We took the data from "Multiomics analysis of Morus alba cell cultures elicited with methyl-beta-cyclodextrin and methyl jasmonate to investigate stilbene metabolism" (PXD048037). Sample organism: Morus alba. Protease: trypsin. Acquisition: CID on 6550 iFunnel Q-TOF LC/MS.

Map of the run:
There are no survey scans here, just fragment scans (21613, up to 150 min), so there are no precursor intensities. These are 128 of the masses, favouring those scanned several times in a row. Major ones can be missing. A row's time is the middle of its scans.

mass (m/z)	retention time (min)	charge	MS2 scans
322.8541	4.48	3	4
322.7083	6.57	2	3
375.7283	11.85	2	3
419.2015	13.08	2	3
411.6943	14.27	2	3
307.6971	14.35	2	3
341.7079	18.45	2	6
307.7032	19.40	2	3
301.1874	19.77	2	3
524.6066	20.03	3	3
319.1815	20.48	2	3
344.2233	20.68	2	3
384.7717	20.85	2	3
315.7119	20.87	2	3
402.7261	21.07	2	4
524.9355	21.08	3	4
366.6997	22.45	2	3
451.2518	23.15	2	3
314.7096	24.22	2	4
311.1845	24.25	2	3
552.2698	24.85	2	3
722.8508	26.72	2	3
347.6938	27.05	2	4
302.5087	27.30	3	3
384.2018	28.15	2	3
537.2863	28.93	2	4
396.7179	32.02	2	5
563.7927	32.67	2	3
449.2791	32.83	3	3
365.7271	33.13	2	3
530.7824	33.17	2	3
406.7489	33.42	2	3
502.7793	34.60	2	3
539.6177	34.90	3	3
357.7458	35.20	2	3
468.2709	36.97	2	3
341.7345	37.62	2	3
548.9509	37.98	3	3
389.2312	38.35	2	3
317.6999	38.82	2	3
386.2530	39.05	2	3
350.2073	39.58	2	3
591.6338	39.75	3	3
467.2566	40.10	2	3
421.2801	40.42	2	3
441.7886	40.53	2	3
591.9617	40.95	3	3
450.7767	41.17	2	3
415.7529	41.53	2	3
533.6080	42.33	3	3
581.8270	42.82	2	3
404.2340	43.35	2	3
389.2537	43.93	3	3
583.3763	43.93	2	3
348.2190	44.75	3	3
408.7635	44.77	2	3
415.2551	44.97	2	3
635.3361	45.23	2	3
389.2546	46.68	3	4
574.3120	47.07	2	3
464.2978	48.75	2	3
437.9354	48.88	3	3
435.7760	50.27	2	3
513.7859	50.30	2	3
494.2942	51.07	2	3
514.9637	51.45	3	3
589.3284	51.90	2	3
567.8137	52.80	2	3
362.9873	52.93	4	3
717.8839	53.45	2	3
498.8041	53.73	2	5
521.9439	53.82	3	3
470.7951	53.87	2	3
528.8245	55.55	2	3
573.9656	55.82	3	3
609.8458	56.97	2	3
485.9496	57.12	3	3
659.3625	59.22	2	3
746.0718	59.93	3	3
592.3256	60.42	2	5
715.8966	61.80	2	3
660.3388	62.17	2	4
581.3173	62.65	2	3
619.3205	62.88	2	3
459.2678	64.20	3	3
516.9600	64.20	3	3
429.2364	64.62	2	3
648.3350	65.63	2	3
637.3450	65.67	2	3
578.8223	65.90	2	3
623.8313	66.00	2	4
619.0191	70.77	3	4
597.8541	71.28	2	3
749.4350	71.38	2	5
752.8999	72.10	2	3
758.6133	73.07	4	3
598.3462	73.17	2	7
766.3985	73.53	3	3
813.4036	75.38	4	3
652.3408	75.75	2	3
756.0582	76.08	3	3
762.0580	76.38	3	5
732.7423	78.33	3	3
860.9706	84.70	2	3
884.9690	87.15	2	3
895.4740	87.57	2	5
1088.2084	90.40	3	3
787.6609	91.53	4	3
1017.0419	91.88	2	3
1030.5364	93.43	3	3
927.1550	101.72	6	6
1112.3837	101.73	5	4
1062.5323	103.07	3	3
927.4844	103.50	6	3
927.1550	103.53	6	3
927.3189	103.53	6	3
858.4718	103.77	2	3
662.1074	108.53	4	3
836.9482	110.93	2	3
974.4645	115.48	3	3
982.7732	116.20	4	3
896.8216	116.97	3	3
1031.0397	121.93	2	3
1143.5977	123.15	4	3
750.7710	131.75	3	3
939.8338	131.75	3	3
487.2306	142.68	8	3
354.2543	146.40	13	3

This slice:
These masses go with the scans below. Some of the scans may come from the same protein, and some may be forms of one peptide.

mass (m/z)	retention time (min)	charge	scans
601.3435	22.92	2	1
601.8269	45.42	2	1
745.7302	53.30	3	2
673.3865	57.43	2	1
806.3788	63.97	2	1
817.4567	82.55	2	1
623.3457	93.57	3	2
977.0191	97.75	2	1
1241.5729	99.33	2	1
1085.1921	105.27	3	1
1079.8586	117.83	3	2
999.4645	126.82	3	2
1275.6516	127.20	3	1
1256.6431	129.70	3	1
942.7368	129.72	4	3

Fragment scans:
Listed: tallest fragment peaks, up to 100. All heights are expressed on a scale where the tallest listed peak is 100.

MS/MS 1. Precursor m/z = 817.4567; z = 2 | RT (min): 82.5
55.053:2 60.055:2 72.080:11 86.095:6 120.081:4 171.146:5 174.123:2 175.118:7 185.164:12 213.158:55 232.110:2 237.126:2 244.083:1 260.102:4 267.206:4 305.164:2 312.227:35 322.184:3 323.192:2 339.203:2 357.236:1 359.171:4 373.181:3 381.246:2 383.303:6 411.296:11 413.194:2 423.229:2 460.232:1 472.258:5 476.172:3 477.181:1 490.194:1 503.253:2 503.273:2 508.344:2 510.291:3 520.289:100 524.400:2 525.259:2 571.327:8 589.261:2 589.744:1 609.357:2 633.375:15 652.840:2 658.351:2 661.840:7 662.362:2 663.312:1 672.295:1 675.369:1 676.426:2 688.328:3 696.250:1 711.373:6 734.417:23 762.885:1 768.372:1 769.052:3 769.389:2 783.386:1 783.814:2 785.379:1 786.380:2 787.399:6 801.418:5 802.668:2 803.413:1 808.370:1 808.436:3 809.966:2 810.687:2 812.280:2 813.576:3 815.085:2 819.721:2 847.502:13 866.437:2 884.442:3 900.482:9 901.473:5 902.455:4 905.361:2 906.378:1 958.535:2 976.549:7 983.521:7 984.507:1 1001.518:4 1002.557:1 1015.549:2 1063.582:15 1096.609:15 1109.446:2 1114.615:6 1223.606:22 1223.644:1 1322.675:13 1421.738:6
Top candidate: VLVVC[Carbamidomethyl]SELTIPTFR, probability 0.99
Source protein: Chalcone synthase 3 (CHS3, A0A0M3STX2, Morus alba)
Peak assignments: y4+ = 520.289, b2+ = 213.158, b3+ = 312.227, y6+ = 734.417, y10+ = 1223.606, y9+ = 1063.582, y5+ = 633.375, b10-H2O+ = 1096.609, y7+ = 847.502, y11+ = 1322.675, a2+ = 185.164, b4+ = 411.296, V immonium = 72.080, b8+ = 900.482, b5+ = 571.327, b9-H2O+ = 983.521, y11++ = 661.840, y8+ = 976.549, y1+ = 175.118, b7+ = 787.399, a4+ = 383.303, y12++ = 711.373, y12+ = 1421.738, b10+ = 1114.615, L/I immonium = 86.095, internal LVVC[Carbamidomethyl] = 472.258, internal VVC[Carbamidomethyl] = 359.171, F immonium = 120.081, b9+ = 1001.518, p-H2O++ = 808.436, y2+ = 322.184, b6+ = 658.351, y11-H2O++ = 652.840, y4-NH3+ = 503.253, b7-H2O+ = 769.389, y2-NH3+ = 305.164, y8-H2O+ = 958.535, y3+ = 423.229, internal C[Carbamidomethyl]SEL = 490.194

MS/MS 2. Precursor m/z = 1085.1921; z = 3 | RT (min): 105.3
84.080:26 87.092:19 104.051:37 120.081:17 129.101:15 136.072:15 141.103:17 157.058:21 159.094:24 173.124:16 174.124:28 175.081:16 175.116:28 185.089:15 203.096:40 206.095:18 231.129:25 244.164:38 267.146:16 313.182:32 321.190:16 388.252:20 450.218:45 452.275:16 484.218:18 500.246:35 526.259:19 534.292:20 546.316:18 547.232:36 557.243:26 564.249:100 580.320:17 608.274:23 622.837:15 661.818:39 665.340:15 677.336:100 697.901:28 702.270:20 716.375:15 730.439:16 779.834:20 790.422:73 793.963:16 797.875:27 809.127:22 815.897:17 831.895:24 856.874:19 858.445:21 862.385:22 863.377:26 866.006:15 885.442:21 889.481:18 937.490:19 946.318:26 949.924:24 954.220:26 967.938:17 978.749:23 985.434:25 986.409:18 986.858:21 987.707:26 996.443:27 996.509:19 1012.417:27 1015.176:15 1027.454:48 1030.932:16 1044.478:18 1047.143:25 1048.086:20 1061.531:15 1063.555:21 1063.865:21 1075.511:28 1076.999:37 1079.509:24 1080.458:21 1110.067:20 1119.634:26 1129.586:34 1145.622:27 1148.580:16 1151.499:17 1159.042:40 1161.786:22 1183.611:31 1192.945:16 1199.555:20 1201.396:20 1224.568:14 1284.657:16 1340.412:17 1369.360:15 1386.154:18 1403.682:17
Top candidate: LKDTWNVWSEYGNMSSATVFFILNQM[Oxidation]R, probability 0.90
Source protein: Chalcone synthase 3 (CHS3, A0A0M3STX2, Morus alba)
Peak assignments: y5+ = 677.336, y4+ = 564.249, y6+ = 790.422, b18-NH3++ = 1027.454, y3+ = 450.218, b20++ = 1159.042, M immonium = 104.051, b19-NH3++ = 1076.999, y4-NH3+ = 547.232, y9+ = 1183.611, y1+ = 175.116, K-NH3 immonium = 84.080, b17++ = 985.434, W immonium = 159.094, p-NH3+++ = 1079.509, b16++ = 949.924, y7+ = 937.490, F immonium = 120.081, y10+ = 1284.657

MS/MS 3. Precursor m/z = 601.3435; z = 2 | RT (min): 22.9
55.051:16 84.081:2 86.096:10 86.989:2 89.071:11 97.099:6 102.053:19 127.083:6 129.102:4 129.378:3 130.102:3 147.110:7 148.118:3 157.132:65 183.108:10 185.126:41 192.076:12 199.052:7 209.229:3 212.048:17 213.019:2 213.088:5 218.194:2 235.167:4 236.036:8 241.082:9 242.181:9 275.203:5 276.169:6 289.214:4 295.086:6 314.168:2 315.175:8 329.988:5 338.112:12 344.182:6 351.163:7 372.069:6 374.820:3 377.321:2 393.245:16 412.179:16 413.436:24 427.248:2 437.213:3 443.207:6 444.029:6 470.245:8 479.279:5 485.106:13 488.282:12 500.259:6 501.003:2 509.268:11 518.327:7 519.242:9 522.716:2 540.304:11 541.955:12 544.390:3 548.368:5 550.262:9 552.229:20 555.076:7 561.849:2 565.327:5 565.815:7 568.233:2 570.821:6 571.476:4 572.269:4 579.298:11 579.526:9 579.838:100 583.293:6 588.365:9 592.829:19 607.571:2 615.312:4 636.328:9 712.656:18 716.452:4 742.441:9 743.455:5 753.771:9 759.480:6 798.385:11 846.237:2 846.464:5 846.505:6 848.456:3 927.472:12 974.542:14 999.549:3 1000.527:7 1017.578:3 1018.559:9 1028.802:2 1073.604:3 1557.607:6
Top candidate: AIEEK[Carbamyl]AELKK, probability 0.50; something unlisted, probability 0.50
Source protein: Chalcone synthase 3 (CHS3, A0A0M3STX2, Morus alba), if the peptide is right
Peak assignments: a2+ = 157.132, b2+ = 185.126, p-NH3++ = 592.829, E immonium = 102.053, b8+ = 927.472, y8++ = 509.268, L/I immonium = 86.096, y5+ = 588.365, y6-NH3+ = 742.441, y1+ = 147.110, y9++ = 565.815, y8-NH3+ = 1000.527, b4+ = 443.207, y2+ = 275.203, y1-H2O+ = 129.102, y8-H2O+ = 999.549, K-NH3 immonium = 84.081, b3+ = 314.168

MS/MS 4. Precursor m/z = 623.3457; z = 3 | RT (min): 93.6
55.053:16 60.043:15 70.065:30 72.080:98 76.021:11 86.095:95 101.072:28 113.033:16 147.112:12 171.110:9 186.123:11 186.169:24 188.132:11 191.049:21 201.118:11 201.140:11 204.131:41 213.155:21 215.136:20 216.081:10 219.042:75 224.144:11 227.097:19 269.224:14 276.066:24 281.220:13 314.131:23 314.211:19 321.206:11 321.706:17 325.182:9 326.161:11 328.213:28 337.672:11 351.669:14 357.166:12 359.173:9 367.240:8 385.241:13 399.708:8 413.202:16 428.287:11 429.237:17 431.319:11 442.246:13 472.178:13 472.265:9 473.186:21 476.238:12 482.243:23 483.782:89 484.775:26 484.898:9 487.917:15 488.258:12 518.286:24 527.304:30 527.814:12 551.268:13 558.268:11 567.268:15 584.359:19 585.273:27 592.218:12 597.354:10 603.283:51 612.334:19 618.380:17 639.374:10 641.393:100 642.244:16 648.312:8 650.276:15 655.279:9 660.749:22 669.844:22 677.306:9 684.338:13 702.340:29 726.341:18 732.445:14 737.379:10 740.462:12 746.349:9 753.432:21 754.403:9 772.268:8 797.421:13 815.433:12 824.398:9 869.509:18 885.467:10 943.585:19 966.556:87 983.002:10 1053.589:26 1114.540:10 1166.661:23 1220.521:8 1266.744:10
Top candidate: DCGLTIVLSPEVPNLIGK, probability 0.99
Source protein: Chalcone synthase 3 (CHS3, A0A0M3STX2, Morus alba)
Peak assignments: y6+ = 641.393, V immonium = 72.080, L/I immonium = 86.095, y9++ = 483.782, y9+ = 966.556, b2+ = 219.042, b6+ = 603.283, y2+ = 204.131, P immonium = 70.065, y10++ = 527.304, b7+ = 702.340, b6-H2O+ = 585.273, y10+ = 1053.589, b3+ = 276.066, y10-H2O++ = 518.286, internal SPE = 314.131, y11+ = 1166.661, a2+ = 191.049, internal LT = 215.136, y8+ = 869.509, internal SPEV = 413.202, S immonium = 60.043, b5-H2O+ = 472.178, internal GLTI = 385.241, b7-H2O+ = 684.338, b8-H2O+ = 797.421, b8+ = 815.433, y1+ = 147.112, y7+ = 740.462, y6++ = 321.206, y2-H2O+ = 186.123, internal GL = 171.110, internal PNL = 325.182

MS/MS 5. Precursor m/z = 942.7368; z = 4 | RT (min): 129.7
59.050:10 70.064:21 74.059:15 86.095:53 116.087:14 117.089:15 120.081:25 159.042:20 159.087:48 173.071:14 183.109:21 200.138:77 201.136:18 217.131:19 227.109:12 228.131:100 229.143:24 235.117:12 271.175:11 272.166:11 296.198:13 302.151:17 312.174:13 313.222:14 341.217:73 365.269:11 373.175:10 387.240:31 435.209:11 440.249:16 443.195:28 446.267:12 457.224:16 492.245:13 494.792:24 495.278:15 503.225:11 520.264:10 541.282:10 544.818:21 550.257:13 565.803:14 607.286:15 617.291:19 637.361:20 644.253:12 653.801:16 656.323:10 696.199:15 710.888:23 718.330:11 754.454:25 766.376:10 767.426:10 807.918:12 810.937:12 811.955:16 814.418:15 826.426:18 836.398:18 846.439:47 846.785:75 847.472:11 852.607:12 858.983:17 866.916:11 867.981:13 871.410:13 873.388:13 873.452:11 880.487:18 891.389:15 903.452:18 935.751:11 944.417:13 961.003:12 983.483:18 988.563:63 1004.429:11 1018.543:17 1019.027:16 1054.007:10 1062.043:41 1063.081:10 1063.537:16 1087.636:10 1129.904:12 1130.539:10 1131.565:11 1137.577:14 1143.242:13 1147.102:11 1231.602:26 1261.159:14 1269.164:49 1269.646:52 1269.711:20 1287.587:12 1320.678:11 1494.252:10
Top candidate: NILPCLEEAFTPFGISDWNSLFWVPHPGGAAILR, probability 0.99
Source protein: Chalcone synthase 3 (CHS3, A0A0M3STX2, Morus alba)
Peak assignments: b2+ = 228.131, a2+ = 200.138, b3+ = 341.217, y10+ = 988.563, L/I immonium = 86.095, y23++ = 1269.164, y23+++ = 846.439, y19++ = 1062.043, internal PCLE = 443.195, b11+ = 1231.602, F immonium = 120.081, y8+ = 754.454, y10++ = 494.792, y13++ = 710.888, P immonium = 70.064, y12++ = 637.361, internal PFGISD = 617.291, b9+ = 983.483, internal PFG = 302.151, y18++ = 1018.543, y16-H2O++ = 858.983, T immonium = 74.059, a3+ = 313.222, y31+++ = 1143.242, y16++ = 867.981, y9++ = 446.267, y17++ = 961.003, internal PH = 235.117, y21++ = 1147.102, y2-NH3+ = 271.175, y11+ = 1087.636, internal WVPH = 520.264, y14++ = 767.426, b5+ = 541.282, b10+ = 1130.539, b7-NH3+ = 766.376

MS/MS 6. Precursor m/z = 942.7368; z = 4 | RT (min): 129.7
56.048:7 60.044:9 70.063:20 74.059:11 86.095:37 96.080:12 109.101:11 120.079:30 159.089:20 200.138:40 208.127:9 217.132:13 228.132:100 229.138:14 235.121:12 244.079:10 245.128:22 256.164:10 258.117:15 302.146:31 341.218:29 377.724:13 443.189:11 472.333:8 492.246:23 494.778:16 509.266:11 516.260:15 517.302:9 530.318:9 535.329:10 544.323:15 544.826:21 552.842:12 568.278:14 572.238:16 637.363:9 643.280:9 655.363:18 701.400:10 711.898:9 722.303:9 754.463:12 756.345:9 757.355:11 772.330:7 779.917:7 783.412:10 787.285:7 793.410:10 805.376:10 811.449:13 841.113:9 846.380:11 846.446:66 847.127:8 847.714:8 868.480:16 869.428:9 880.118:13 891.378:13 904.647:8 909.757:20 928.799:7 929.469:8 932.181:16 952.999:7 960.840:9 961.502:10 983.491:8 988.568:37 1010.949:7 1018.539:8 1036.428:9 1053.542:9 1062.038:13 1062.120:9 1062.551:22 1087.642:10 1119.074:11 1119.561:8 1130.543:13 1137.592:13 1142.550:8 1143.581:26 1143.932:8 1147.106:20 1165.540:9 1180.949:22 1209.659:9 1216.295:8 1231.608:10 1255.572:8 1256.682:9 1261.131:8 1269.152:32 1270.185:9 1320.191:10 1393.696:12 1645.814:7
The same precursor as scan 5 and at about the same time. The peaks in common include that scan's y10+, y11+, y12++, y18++, y19++, y21++, y23++ and y23+++.
Top candidate: NILPCLEEAFTPFGISDWNSLFWVPHPGGAAILR, probability 0.90
Source protein: Chalcone synthase 3 (CHS3, A0A0M3STX2, Morus alba)
Peak assignments: b2+ = 228.132, y23+++ = 846.446, a2+ = 200.138, L/I immonium = 86.095, y10+ = 988.568, y23++ = 1269.152, F immonium = 120.079, b3+ = 341.218, internal PF = 245.128, y32+++ = 1180.949, y21++ = 1147.106, W immonium = 159.089, P immonium = 70.063, y10++ = 494.778, internal PCLEE = 572.238, y11++ = 544.323, b2+ isotope = 229.138, internal PF-CO = 217.132, y19++ = 1062.038, b10+ = 1130.543, y24+++ = 880.118, y8+ = 754.463, internal PH = 235.121, T immonium = 74.059, internal AAI = 256.164, b11+ = 1231.608, b7+ = 783.412, y11+ = 1087.642, y12++ = 637.363, y19-NH3++ = 1053.542, y12-NH3+ = 1256.682, S immonium = 60.044, internal PCLEEA = 643.280, b9+ = 983.491, y18++ = 1018.539, y4+ = 472.333, b15+ = 1645.814

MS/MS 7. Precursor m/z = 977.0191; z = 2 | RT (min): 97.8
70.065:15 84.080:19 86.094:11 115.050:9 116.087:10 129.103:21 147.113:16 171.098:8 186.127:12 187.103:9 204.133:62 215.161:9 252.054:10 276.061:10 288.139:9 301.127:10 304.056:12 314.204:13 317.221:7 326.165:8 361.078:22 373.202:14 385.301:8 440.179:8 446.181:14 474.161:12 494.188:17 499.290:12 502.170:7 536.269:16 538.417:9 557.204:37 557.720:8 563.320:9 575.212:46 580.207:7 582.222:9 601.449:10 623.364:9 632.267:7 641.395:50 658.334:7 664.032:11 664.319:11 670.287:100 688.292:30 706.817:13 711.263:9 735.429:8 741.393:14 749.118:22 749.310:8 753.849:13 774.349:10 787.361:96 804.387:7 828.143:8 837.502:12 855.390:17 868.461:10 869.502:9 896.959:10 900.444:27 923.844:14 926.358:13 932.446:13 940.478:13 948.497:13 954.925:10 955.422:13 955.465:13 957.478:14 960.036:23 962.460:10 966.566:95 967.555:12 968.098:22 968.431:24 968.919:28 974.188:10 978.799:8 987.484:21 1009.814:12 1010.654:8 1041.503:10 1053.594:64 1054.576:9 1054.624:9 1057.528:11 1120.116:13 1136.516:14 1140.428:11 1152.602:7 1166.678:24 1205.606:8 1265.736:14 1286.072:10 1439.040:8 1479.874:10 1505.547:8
Compared with scan 4, the neutral mass is about 85.01 Da heavier. The peaks in common include scan 4's y1+, y2+, y6+, y8+, y9+, y10+ and y11+. Moved by the same mass: scan 4's b2+ to 304.056, b3+ to 361.078, b6+ to 688.292, b7+ to 787.361, b8+ to 900.444.
Top candidate: [Formyl]-DC[Carbamidomethyl]GLTIVLSPEVPNLIGK, probability 0.90
Source protein: Chalcone synthase 3 (CHS3, A0A0M3STX2, Morus alba)
Peak assignments: b6-H2O+ = 670.287, b7+ = 787.361, y9+ = 966.566, y10+ = 1053.594, y2+ = 204.133, y6+ = 641.395, b5+ = 575.212, b5-H2O+ = 557.204, b6+ = 688.292, b8+ = 900.444, y11+ = 1166.678, b3+ = 361.078, y1-H2O+ = 129.103, b9+ = 987.484, K-NH3 immonium = 84.080, y1+ = 147.113, P immonium = 70.065, y12+ = 1265.736, internal TIV = 314.204, b2+ = 304.056, b4+ = 474.161, L/I immonium = 86.094, a2+ = 276.061, y14+ = 1479.874, y8+ = 869.502, y3+ = 317.221

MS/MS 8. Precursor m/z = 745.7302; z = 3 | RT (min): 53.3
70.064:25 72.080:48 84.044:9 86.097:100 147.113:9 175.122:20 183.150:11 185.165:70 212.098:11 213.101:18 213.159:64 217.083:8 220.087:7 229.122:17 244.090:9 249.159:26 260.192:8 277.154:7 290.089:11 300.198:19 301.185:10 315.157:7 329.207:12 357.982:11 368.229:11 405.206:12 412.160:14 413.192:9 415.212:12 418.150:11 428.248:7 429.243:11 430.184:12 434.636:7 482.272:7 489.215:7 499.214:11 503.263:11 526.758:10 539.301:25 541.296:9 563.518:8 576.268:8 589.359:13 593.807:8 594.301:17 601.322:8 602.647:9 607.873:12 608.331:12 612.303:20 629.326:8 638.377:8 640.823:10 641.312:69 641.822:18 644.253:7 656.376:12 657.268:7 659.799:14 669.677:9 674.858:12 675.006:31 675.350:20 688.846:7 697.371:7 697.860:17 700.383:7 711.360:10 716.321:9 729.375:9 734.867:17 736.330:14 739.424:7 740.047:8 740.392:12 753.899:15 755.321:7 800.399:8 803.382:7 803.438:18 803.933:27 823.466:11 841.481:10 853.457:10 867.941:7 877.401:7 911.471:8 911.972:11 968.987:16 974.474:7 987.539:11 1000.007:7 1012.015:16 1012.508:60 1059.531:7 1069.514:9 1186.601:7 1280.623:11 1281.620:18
Top candidate: LVSNSQVILPN[Deamidated]SENTVGGHLR, probability 0.80; LVSNSQVILPNSEN[Deamidated]TVGGHLR, probability 0.10
Same sequence; the site is what is uncertain.
Source protein: Chalcone synthase 3 (CHS3, A0A0M3STX2, Morus alba)
Peak assignments under the best match: L/I immonium = 86.097, a2+ = 185.165, y12++ = 641.312, b2+ = 213.159, V immonium = 72.080, y15++ = 803.933, P immonium = 70.064, y5+ = 539.301, b6-NH3+ = 612.303, y1+ = 175.122, y12+ = 1281.620, y13++ = 697.860, y19++ = 1012.015, y17++ isotope = 911.972, b8-H2O+ = 823.466, y8+ = 853.457, b8+ = 841.481, b7-NH3+ = 711.360, y10-NH3++ = 526.758, E-H2O immonium = 84.044, internal SE = 217.083, p-NH3+++ = 740.047, y6+ = 638.377, b6+ = 629.326, y17++ = 911.471, b19++ = 974.474, y7+ = 739.424, internal SQVI = 428.248, y13-H2O++ = 688.846, internal PN[Deamidated]SENT = 644.253

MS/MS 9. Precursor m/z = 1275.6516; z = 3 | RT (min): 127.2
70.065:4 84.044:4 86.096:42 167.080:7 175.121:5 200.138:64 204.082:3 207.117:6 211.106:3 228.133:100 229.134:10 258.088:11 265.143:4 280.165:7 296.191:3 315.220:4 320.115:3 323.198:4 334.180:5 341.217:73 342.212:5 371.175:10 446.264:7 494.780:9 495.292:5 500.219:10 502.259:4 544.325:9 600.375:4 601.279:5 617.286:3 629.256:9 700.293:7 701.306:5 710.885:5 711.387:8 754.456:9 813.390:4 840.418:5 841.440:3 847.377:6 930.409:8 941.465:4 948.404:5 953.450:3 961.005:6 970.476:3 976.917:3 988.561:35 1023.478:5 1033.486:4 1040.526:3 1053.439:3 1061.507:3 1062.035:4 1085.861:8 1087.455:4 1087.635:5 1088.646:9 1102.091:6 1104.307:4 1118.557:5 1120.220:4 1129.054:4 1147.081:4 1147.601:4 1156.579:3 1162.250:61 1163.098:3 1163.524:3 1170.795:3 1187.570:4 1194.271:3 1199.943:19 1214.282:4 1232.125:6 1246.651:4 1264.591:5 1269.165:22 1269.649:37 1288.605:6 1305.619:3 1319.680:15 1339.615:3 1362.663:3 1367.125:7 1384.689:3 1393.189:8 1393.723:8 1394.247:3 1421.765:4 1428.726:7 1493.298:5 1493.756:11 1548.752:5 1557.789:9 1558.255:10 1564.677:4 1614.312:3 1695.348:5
Relative to scan 5, the neutral mass is about 57.01 Da heavier. Recurring here: that scan's y10+, y10++, y11+, y13++, y17++, y19++, y21++ and y23++. Shifted by that mass: that scan's b10+ to 1187.570, b11+ to 1288.605.
Top candidate: NILPC[Carbamidomethyl]LEEAFTPFGISDWNSLFWVPHPGGAAILR, probability 0.99
Source protein: Chalcone synthase 3 (CHS3, A0A0M3STX2, Morus alba)
Peak assignments: b2+ = 228.133, b3+ = 341.217, a2+ = 200.138, L/I immonium = 86.096, p-H2O+++ = 1269.649, y10+ = 988.561, y23++ = 1269.165, y24++ = 1319.680, internal PC[Carbamidomethyl] = 258.088, internal LPC[Carbamidomethyl] = 371.175, internal PC[Carbamidomethyl]LE = 500.219, y10++ = 494.780, y28++ = 1557.789, y8+ = 754.456, internal PC[Carbamidomethyl]LEE = 629.256, y11++ = 544.325, y25++ = 1393.189, b6+ = 711.387, y9++ = 446.264, internal PC[Carbamidomethyl]LEEA = 700.293, y26++ = 1428.726, b11+ = 1288.605, y17++ = 961.005, y1+ = 175.121, b9-NH3+ = 1023.478, y11+ = 1087.635, y28-H2O++ = 1548.752, b7+ = 840.418, y13++ = 710.885, y6+ = 600.375, b10+ = 1187.570, P immonium = 70.065, y19++ = 1062.035, y21++ = 1147.081, E-H2O immonium = 84.044, y29++ = 1614.312, b9+ = 1040.526, b2-NH3+ = 211.106, y25-NH3++ = 1384.689, internal PFGISD = 617.286

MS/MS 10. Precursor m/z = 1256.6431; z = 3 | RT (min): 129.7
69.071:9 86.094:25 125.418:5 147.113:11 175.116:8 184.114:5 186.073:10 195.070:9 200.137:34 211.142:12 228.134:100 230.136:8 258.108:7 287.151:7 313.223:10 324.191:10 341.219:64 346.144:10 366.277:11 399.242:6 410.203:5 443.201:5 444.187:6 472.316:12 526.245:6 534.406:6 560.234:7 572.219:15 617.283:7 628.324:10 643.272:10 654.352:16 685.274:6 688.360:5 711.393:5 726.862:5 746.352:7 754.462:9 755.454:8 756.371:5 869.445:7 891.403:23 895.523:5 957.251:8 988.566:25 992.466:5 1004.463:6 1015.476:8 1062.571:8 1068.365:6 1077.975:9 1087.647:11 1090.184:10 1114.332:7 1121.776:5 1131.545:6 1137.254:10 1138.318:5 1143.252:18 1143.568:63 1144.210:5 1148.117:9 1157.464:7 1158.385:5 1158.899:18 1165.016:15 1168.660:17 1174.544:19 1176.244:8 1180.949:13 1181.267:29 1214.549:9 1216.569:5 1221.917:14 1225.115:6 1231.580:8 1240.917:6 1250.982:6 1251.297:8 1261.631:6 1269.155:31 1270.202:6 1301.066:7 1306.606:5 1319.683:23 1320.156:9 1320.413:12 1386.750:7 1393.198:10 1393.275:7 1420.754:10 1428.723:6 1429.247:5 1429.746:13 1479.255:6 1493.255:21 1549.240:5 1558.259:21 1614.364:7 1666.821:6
The same neutral mass as scan 5, at another charge and at about the same time. Shared peaks include that scan's b2+, b3+, b11+, y8+, y10+, y11+ and y23++.
Top candidate: NILPCLEEAFTPFGISDWNSLFWVPHPGGAAILR, probability 0.90
Source protein: Chalcone synthase 3 (CHS3, A0A0M3STX2, Morus alba)
Peak assignments: b2+ = 228.134, b3+ = 341.219, a2+ = 200.137, y23++ = 1269.155, y10+ = 988.566, L/I immonium = 86.094, y24++ = 1319.683, y27++ = 1493.255, b6+ = 654.352, y4+ = 472.316, y11+ = 1087.647, internal PCLEEA = 643.272, y25++ = 1393.198, b3-NH3+ = 324.191, a3+ = 313.223, internal CLE = 346.144, y8+ = 754.462, y1+ = 175.116, b11+ = 1231.580, y26++ = 1428.723, p-NH3+++ = 1250.982, y28-NH3++ = 1549.240

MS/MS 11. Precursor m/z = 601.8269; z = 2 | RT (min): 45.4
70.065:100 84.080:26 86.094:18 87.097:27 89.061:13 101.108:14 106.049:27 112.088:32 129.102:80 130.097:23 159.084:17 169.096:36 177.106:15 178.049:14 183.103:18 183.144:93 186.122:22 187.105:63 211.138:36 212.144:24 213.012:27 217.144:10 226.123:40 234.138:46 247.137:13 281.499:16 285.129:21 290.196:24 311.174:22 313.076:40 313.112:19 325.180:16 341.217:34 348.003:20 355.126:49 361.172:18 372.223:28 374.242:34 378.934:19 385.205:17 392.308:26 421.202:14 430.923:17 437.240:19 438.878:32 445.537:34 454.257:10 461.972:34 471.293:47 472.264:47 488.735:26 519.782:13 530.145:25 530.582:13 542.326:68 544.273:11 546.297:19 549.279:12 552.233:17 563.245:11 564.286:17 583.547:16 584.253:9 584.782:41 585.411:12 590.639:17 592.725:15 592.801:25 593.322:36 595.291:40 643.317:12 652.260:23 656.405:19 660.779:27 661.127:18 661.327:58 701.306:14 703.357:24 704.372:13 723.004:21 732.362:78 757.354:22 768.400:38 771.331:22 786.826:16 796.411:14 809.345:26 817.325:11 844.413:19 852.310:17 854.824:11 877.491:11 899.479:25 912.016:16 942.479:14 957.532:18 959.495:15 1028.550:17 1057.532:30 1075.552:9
Top candidate: RFELDAPLNK, probability 0.90
Source protein: Putative 12-oxophytodienoate reductase 11 (L484_011643, W9RQG7, Morus notabilis)
Peak assignments: P immonium = 70.065, y1-H2O+ = 129.102, b6+ = 732.362, y5+ = 542.326, b5+ = 661.327, y4+ = 471.293, y3+ = 374.242, R-NH3 immonium = 112.088, K-NH3 immonium = 84.080, y8+ = 899.479, b4+ = 546.297, L/I immonium = 86.094, K immonium = 101.108, a6+ = 704.372, b5-H2O+ = 643.317

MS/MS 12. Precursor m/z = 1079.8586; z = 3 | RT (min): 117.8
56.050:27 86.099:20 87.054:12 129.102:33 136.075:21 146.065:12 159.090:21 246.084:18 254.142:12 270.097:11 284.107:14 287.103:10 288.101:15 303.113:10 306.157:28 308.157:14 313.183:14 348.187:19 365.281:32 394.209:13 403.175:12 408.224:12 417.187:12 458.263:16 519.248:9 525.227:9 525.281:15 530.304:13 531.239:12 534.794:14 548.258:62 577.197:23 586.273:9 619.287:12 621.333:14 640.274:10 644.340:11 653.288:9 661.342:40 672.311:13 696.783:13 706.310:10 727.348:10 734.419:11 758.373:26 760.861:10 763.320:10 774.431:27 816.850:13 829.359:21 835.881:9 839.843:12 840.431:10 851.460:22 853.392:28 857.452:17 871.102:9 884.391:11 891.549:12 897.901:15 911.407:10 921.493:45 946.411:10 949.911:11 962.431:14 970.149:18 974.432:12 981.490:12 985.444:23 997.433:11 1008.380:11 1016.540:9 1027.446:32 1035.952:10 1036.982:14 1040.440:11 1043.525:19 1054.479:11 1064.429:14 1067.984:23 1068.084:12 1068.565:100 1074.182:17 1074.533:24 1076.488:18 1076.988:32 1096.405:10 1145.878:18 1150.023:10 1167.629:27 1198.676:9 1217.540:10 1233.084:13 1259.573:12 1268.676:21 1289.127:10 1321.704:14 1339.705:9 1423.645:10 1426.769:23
Against scan 2, this peptide measures about 16.00 Da lighter. Recurring here: scan 2's b16++ and b17++. Moved by the same mass: that scan's y4+ to 548.258, y5+ to 661.342, y6+ to 774.431, y7+ to 921.493, y9+ to 1167.629.
Top candidate: LKDTWNVWSEYGNMSSATVFFILNQMR, probability 0.99
Source protein: Chalcone synthase 3 (CHS3, A0A0M3STX2, Morus alba)
Peak assignments: y8+ = 1068.565, y4+ = 548.258, y7+ = 921.493, y5+ = 661.342, b19-NH3++ = 1076.988, b18-NH3++ = 1027.446, y2+ = 306.157, y6+ = 774.431, y9+ = 1167.629, b6+ = 758.373, y12+ = 1426.769, b17++ = 985.444, Y immonium = 136.075, y10+ = 1268.676, W immonium = 159.090, L/I immonium = 86.099, b8+ = 1043.525, b19-H2O++ = 1076.488, b7+ = 857.452, p-NH3+++ = 1074.182, b4+ = 458.263, b15-NH3++ = 897.901, y11-H2O+ = 1321.704, y8++ = 534.794, internal VFF = 394.209, y4-NH3+ = 531.239, y3-NH3+ = 417.187, internal FFI = 408.224, N immonium = 87.054, b5+ = 644.340, b16++ = 949.911, b7-NH3+ = 840.431, b20-H2O++ = 1150.023, internal GNM = 303.113, b18++ = 1035.952, b22++ = 1289.127, internal WNVW = 586.273, y11+ = 1339.705

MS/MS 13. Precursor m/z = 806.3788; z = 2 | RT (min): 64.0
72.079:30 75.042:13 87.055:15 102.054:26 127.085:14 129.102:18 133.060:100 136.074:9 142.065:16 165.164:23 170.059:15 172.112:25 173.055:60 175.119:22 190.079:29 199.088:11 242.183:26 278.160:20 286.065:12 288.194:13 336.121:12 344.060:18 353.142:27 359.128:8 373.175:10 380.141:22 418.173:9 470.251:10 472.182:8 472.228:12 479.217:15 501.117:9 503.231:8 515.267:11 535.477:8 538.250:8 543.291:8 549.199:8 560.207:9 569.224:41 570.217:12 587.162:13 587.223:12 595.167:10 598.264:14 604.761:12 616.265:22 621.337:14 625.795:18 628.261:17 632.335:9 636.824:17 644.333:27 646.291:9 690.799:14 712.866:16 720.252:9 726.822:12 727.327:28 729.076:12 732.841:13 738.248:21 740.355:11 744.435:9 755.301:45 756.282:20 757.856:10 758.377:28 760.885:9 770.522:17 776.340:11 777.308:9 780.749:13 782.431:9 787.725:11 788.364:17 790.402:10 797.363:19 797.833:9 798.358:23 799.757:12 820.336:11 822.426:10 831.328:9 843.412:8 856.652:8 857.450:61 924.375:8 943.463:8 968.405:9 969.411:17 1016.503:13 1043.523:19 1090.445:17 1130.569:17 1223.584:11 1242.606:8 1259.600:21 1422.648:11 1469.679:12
Against scan 12, this peptide measures about 1625.81 Da lighter. Shared peaks include scan 12's b5+, b6+, b7+ and b8+.
Top candidate: LKDTWNVWSEYGN, probability 0.99
Source protein: Chalcone synthase 3 (CHS3, A0A0M3STX2, Morus alba)
Peak assignments: y1+ = 133.060, b7+ = 857.450, y2-NH3+ = 173.055, y6+ = 755.301, y5+ = 569.224, V immonium = 72.079, y2+ = 190.079, b6+ = 758.377, b5+ = 644.333, y3+ = 353.142, b2+ = 242.183, E immonium = 102.054, internal SEY = 380.141, b10+ = 1259.600, p-H2O++ = 797.363, b8+ = 1043.523, b9+ = 1130.569, N immonium = 87.055, y3-NH3+ = 336.121, b11+ = 1422.648, b12++ = 740.355, Y immonium = 136.074, y8+ = 968.405

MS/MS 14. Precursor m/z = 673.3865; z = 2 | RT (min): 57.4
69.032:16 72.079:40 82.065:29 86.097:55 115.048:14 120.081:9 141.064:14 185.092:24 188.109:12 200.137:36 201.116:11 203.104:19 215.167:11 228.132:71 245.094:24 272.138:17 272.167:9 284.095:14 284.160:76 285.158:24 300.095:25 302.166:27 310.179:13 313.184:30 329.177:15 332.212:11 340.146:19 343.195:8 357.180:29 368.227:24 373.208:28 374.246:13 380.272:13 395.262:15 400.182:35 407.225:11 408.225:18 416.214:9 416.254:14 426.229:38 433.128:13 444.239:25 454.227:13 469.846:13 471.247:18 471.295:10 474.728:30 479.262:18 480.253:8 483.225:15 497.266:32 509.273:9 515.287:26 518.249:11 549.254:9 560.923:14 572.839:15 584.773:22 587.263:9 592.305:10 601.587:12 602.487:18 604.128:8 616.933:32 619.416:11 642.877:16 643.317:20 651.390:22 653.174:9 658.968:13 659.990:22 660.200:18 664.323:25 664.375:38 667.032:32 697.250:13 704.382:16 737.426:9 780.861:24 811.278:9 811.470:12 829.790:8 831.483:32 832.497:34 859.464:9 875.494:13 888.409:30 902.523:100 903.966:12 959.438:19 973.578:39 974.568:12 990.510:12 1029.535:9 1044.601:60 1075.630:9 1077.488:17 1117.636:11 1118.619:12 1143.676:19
Top candidate: TTVAAAPLLTPYK, probability 0.90
Source protein: Putative 12-oxophytodienoate reductase 11 (L484_011643, W9RQG7, Morus notabilis)
Peak assignments: y8+ = 902.523, b3-H2O+ = 284.160, y10+ = 1044.601, L/I immonium = 86.097, V immonium = 72.079, y9+ = 973.578, b5-H2O+ = 426.229, p-H2O++ = 664.375, b6-H2O+ = 497.266, y7+ = 831.483, internal VAAA = 313.184, b4+ = 373.208, b3+ = 302.166, b6+ = 515.287, b5+ = 444.239, b2-H2O+ = 185.092, b2+ = 203.104, y11+ = 1143.676, internal APLL = 395.262, y7++ = 416.254, y2+ = 310.179, y3+ = 407.225, internal TVAA = 343.195

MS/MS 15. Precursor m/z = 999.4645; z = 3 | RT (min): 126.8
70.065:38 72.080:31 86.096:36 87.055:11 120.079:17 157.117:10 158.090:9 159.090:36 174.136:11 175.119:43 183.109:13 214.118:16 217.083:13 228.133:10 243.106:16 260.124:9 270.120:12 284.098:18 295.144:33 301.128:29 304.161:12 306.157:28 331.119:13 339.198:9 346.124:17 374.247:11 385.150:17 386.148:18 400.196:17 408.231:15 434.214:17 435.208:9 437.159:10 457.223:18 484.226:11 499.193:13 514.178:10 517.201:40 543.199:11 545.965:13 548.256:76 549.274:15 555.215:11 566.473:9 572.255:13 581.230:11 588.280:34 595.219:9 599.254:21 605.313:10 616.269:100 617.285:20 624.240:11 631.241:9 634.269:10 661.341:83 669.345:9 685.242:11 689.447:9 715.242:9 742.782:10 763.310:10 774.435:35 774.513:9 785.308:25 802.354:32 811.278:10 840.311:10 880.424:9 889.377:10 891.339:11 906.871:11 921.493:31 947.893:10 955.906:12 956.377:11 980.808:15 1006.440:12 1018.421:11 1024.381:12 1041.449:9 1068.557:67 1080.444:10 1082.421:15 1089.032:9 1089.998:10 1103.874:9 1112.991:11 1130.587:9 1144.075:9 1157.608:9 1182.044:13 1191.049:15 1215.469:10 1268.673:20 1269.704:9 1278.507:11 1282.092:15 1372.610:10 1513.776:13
Relative to scan 12, this peptide measures about 241.18 Da lighter. Recurring here: scan 12's y2+, y4+, y5+, y7+, y8+ and y10+. Moved by the same mass: scan 12's b4+ to 217.083 (b2+ here), b6+ to 517.201 (b4+ here), b7+ to 616.269 (b5+ here), b8+ to 802.354 (b6+ here).
Top candidate: DTWNVWSEYGNMSSATVFFILNQMR, probability 0.99
Source protein: Chalcone synthase 3 (CHS3, A0A0M3STX2, Morus alba)
Peak assignments: b5+ = 616.269, y5+ = 661.341, y4+ = 548.256, y8+ = 1068.557, y1+ = 175.119, b4+ = 517.201, W immonium = 159.090, L/I immonium = 86.096, internal FF = 295.144, b6+ = 802.354, V immonium = 72.080, y7+ = 921.493, internal WN = 301.128, y2+ = 306.157, y10+ = 1268.673, F immonium = 120.079, y3+ = 434.214, internal WNV = 400.196, b3-H2O+ = 385.150, internal NQ = 243.106, internal NV = 214.118, y20++ = 1191.049, y20-H2O++ = 1182.044, b4-H2O+ = 499.193, y13+ = 1513.776, b2+ = 217.083, N immonium = 87.055, b8+ = 1018.421, internal LN = 228.133, b7+ = 889.377, y1-NH3+ = 158.090, internal SAT = 260.124

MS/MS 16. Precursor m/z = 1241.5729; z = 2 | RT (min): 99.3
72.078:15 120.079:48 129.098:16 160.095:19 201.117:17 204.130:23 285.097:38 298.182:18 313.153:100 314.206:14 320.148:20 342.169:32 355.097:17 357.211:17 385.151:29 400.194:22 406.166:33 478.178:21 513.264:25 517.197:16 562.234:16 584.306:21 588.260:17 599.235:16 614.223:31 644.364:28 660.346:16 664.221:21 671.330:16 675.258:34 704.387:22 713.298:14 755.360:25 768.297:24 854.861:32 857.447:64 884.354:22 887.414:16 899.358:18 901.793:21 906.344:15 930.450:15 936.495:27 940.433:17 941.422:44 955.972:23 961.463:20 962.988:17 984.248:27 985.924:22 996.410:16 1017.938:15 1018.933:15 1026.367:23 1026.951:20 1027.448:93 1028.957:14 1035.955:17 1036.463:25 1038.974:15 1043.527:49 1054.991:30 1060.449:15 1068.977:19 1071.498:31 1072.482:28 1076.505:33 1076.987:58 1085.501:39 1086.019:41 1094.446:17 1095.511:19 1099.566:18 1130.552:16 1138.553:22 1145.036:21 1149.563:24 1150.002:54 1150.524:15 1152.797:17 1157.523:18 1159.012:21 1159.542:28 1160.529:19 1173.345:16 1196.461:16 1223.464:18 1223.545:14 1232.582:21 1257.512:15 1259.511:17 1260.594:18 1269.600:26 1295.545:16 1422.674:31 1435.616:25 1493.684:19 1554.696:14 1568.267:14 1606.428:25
Against scan 12, this peptide measures about 755.42 Da lighter. Shared peaks include scan 12's b7+, b8+ and b18++. Shifted by that mass: scan 12's y10+ to 513.264 (y4+ here), y12+ to 671.330 (y6+ here).
Top candidate: LKDTWNVWSEYGNMSSATVFF, probability 0.99
Source protein: Chalcone synthase 3 (CHS3, A0A0M3STX2, Morus alba)
Peak assignments: y2+ = 313.153, b18-NH3++ = 1027.448, b7+ = 857.447, b19-NH3++ = 1076.987, b20-H2O++ = 1150.002, b8+ = 1043.527, F immonium = 120.079, b16-NH3++ = 941.422, b19++ = 1085.501, b19-H2O++ = 1076.505, b11+ = 1422.674, b18++ isotope = 1036.463, y4+ = 513.264, internal WNV = 400.194, y5+ = 584.306, p-H2O++ = 1232.582, b20++ = 1159.012, b18-H2O++ = 1026.951, b18++ = 1035.955, b3+ = 357.211, b9+ = 1130.552, y6+ = 671.330, V immonium = 72.078, b20-NH3++ = 1150.524, y11+ = 1223.545

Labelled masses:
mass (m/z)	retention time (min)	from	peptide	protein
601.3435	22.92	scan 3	AIEEK[Carbamyl]AELKK (only a guess)	CHS3, if the peptide is right
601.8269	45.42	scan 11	RFELDAPLNK	Putative 12-oxophytodienoate reductase 11 (W9RQG7)
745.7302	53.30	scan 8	LVSNSQVILPN[Deamidated]SENTVGGHLR (site uncertain)	CHS3
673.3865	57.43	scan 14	TTVAAAPLLTPYK	Putative 12-oxophytodienoate reductase 11 (W9RQG7)
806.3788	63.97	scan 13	LKDTWNVWSEYGN	CHS3
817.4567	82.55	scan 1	VLVVC[Carbamidomethyl]SELTIPTFR	CHS3
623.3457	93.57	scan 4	DCGLTIVLSPEVPNLIGK	CHS3
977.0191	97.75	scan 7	[Formyl]-DC[Carbamidomethyl]GLTIVLSPEVPNLIGK	CHS3
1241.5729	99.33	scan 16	LKDTWNVWSEYGNMSSATVFF	CHS3
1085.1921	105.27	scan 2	LKDTWNVWSEYGNMSSATVFFILNQM[Oxidation]R	CHS3
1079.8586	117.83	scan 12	LKDTWNVWSEYGNMSSATVFFILNQMR	CHS3
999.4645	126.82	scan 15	DTWNVWSEYGNMSSATVFFILNQMR	CHS3
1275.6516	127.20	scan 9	NILPC[Carbamidomethyl]LEEAFTPFGISDWNSLFWVPHPGGAAILR	CHS3
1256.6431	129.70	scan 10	NILPCLEEAFTPFGISDWNSLFWVPHPGGAAILR	CHS3
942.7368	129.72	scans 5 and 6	NILPCLEEAFTPFGISDWNSLFWVPHPGGAAILR	CHS3

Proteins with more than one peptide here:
- Scans 1, 2, 4, 5, 6, 7, 8, 9, 10, 12, 13, 15 and 16: 8 peptides of Chalcone synthase 3 (CHS3, A0A0M3STX2, Morus alba). These scans cover residues 192-205, 247-319 and 332-358 of its 399 residues. Scan 3 may belong here too.
- Scans 11 and 14: 2 peptides of Putative 12-oxophytodienoate reductase 11 (L484_011643, W9RQG7, Morus notabilis). These scans cover residues 23-35 and 356-365 of its 390 residues.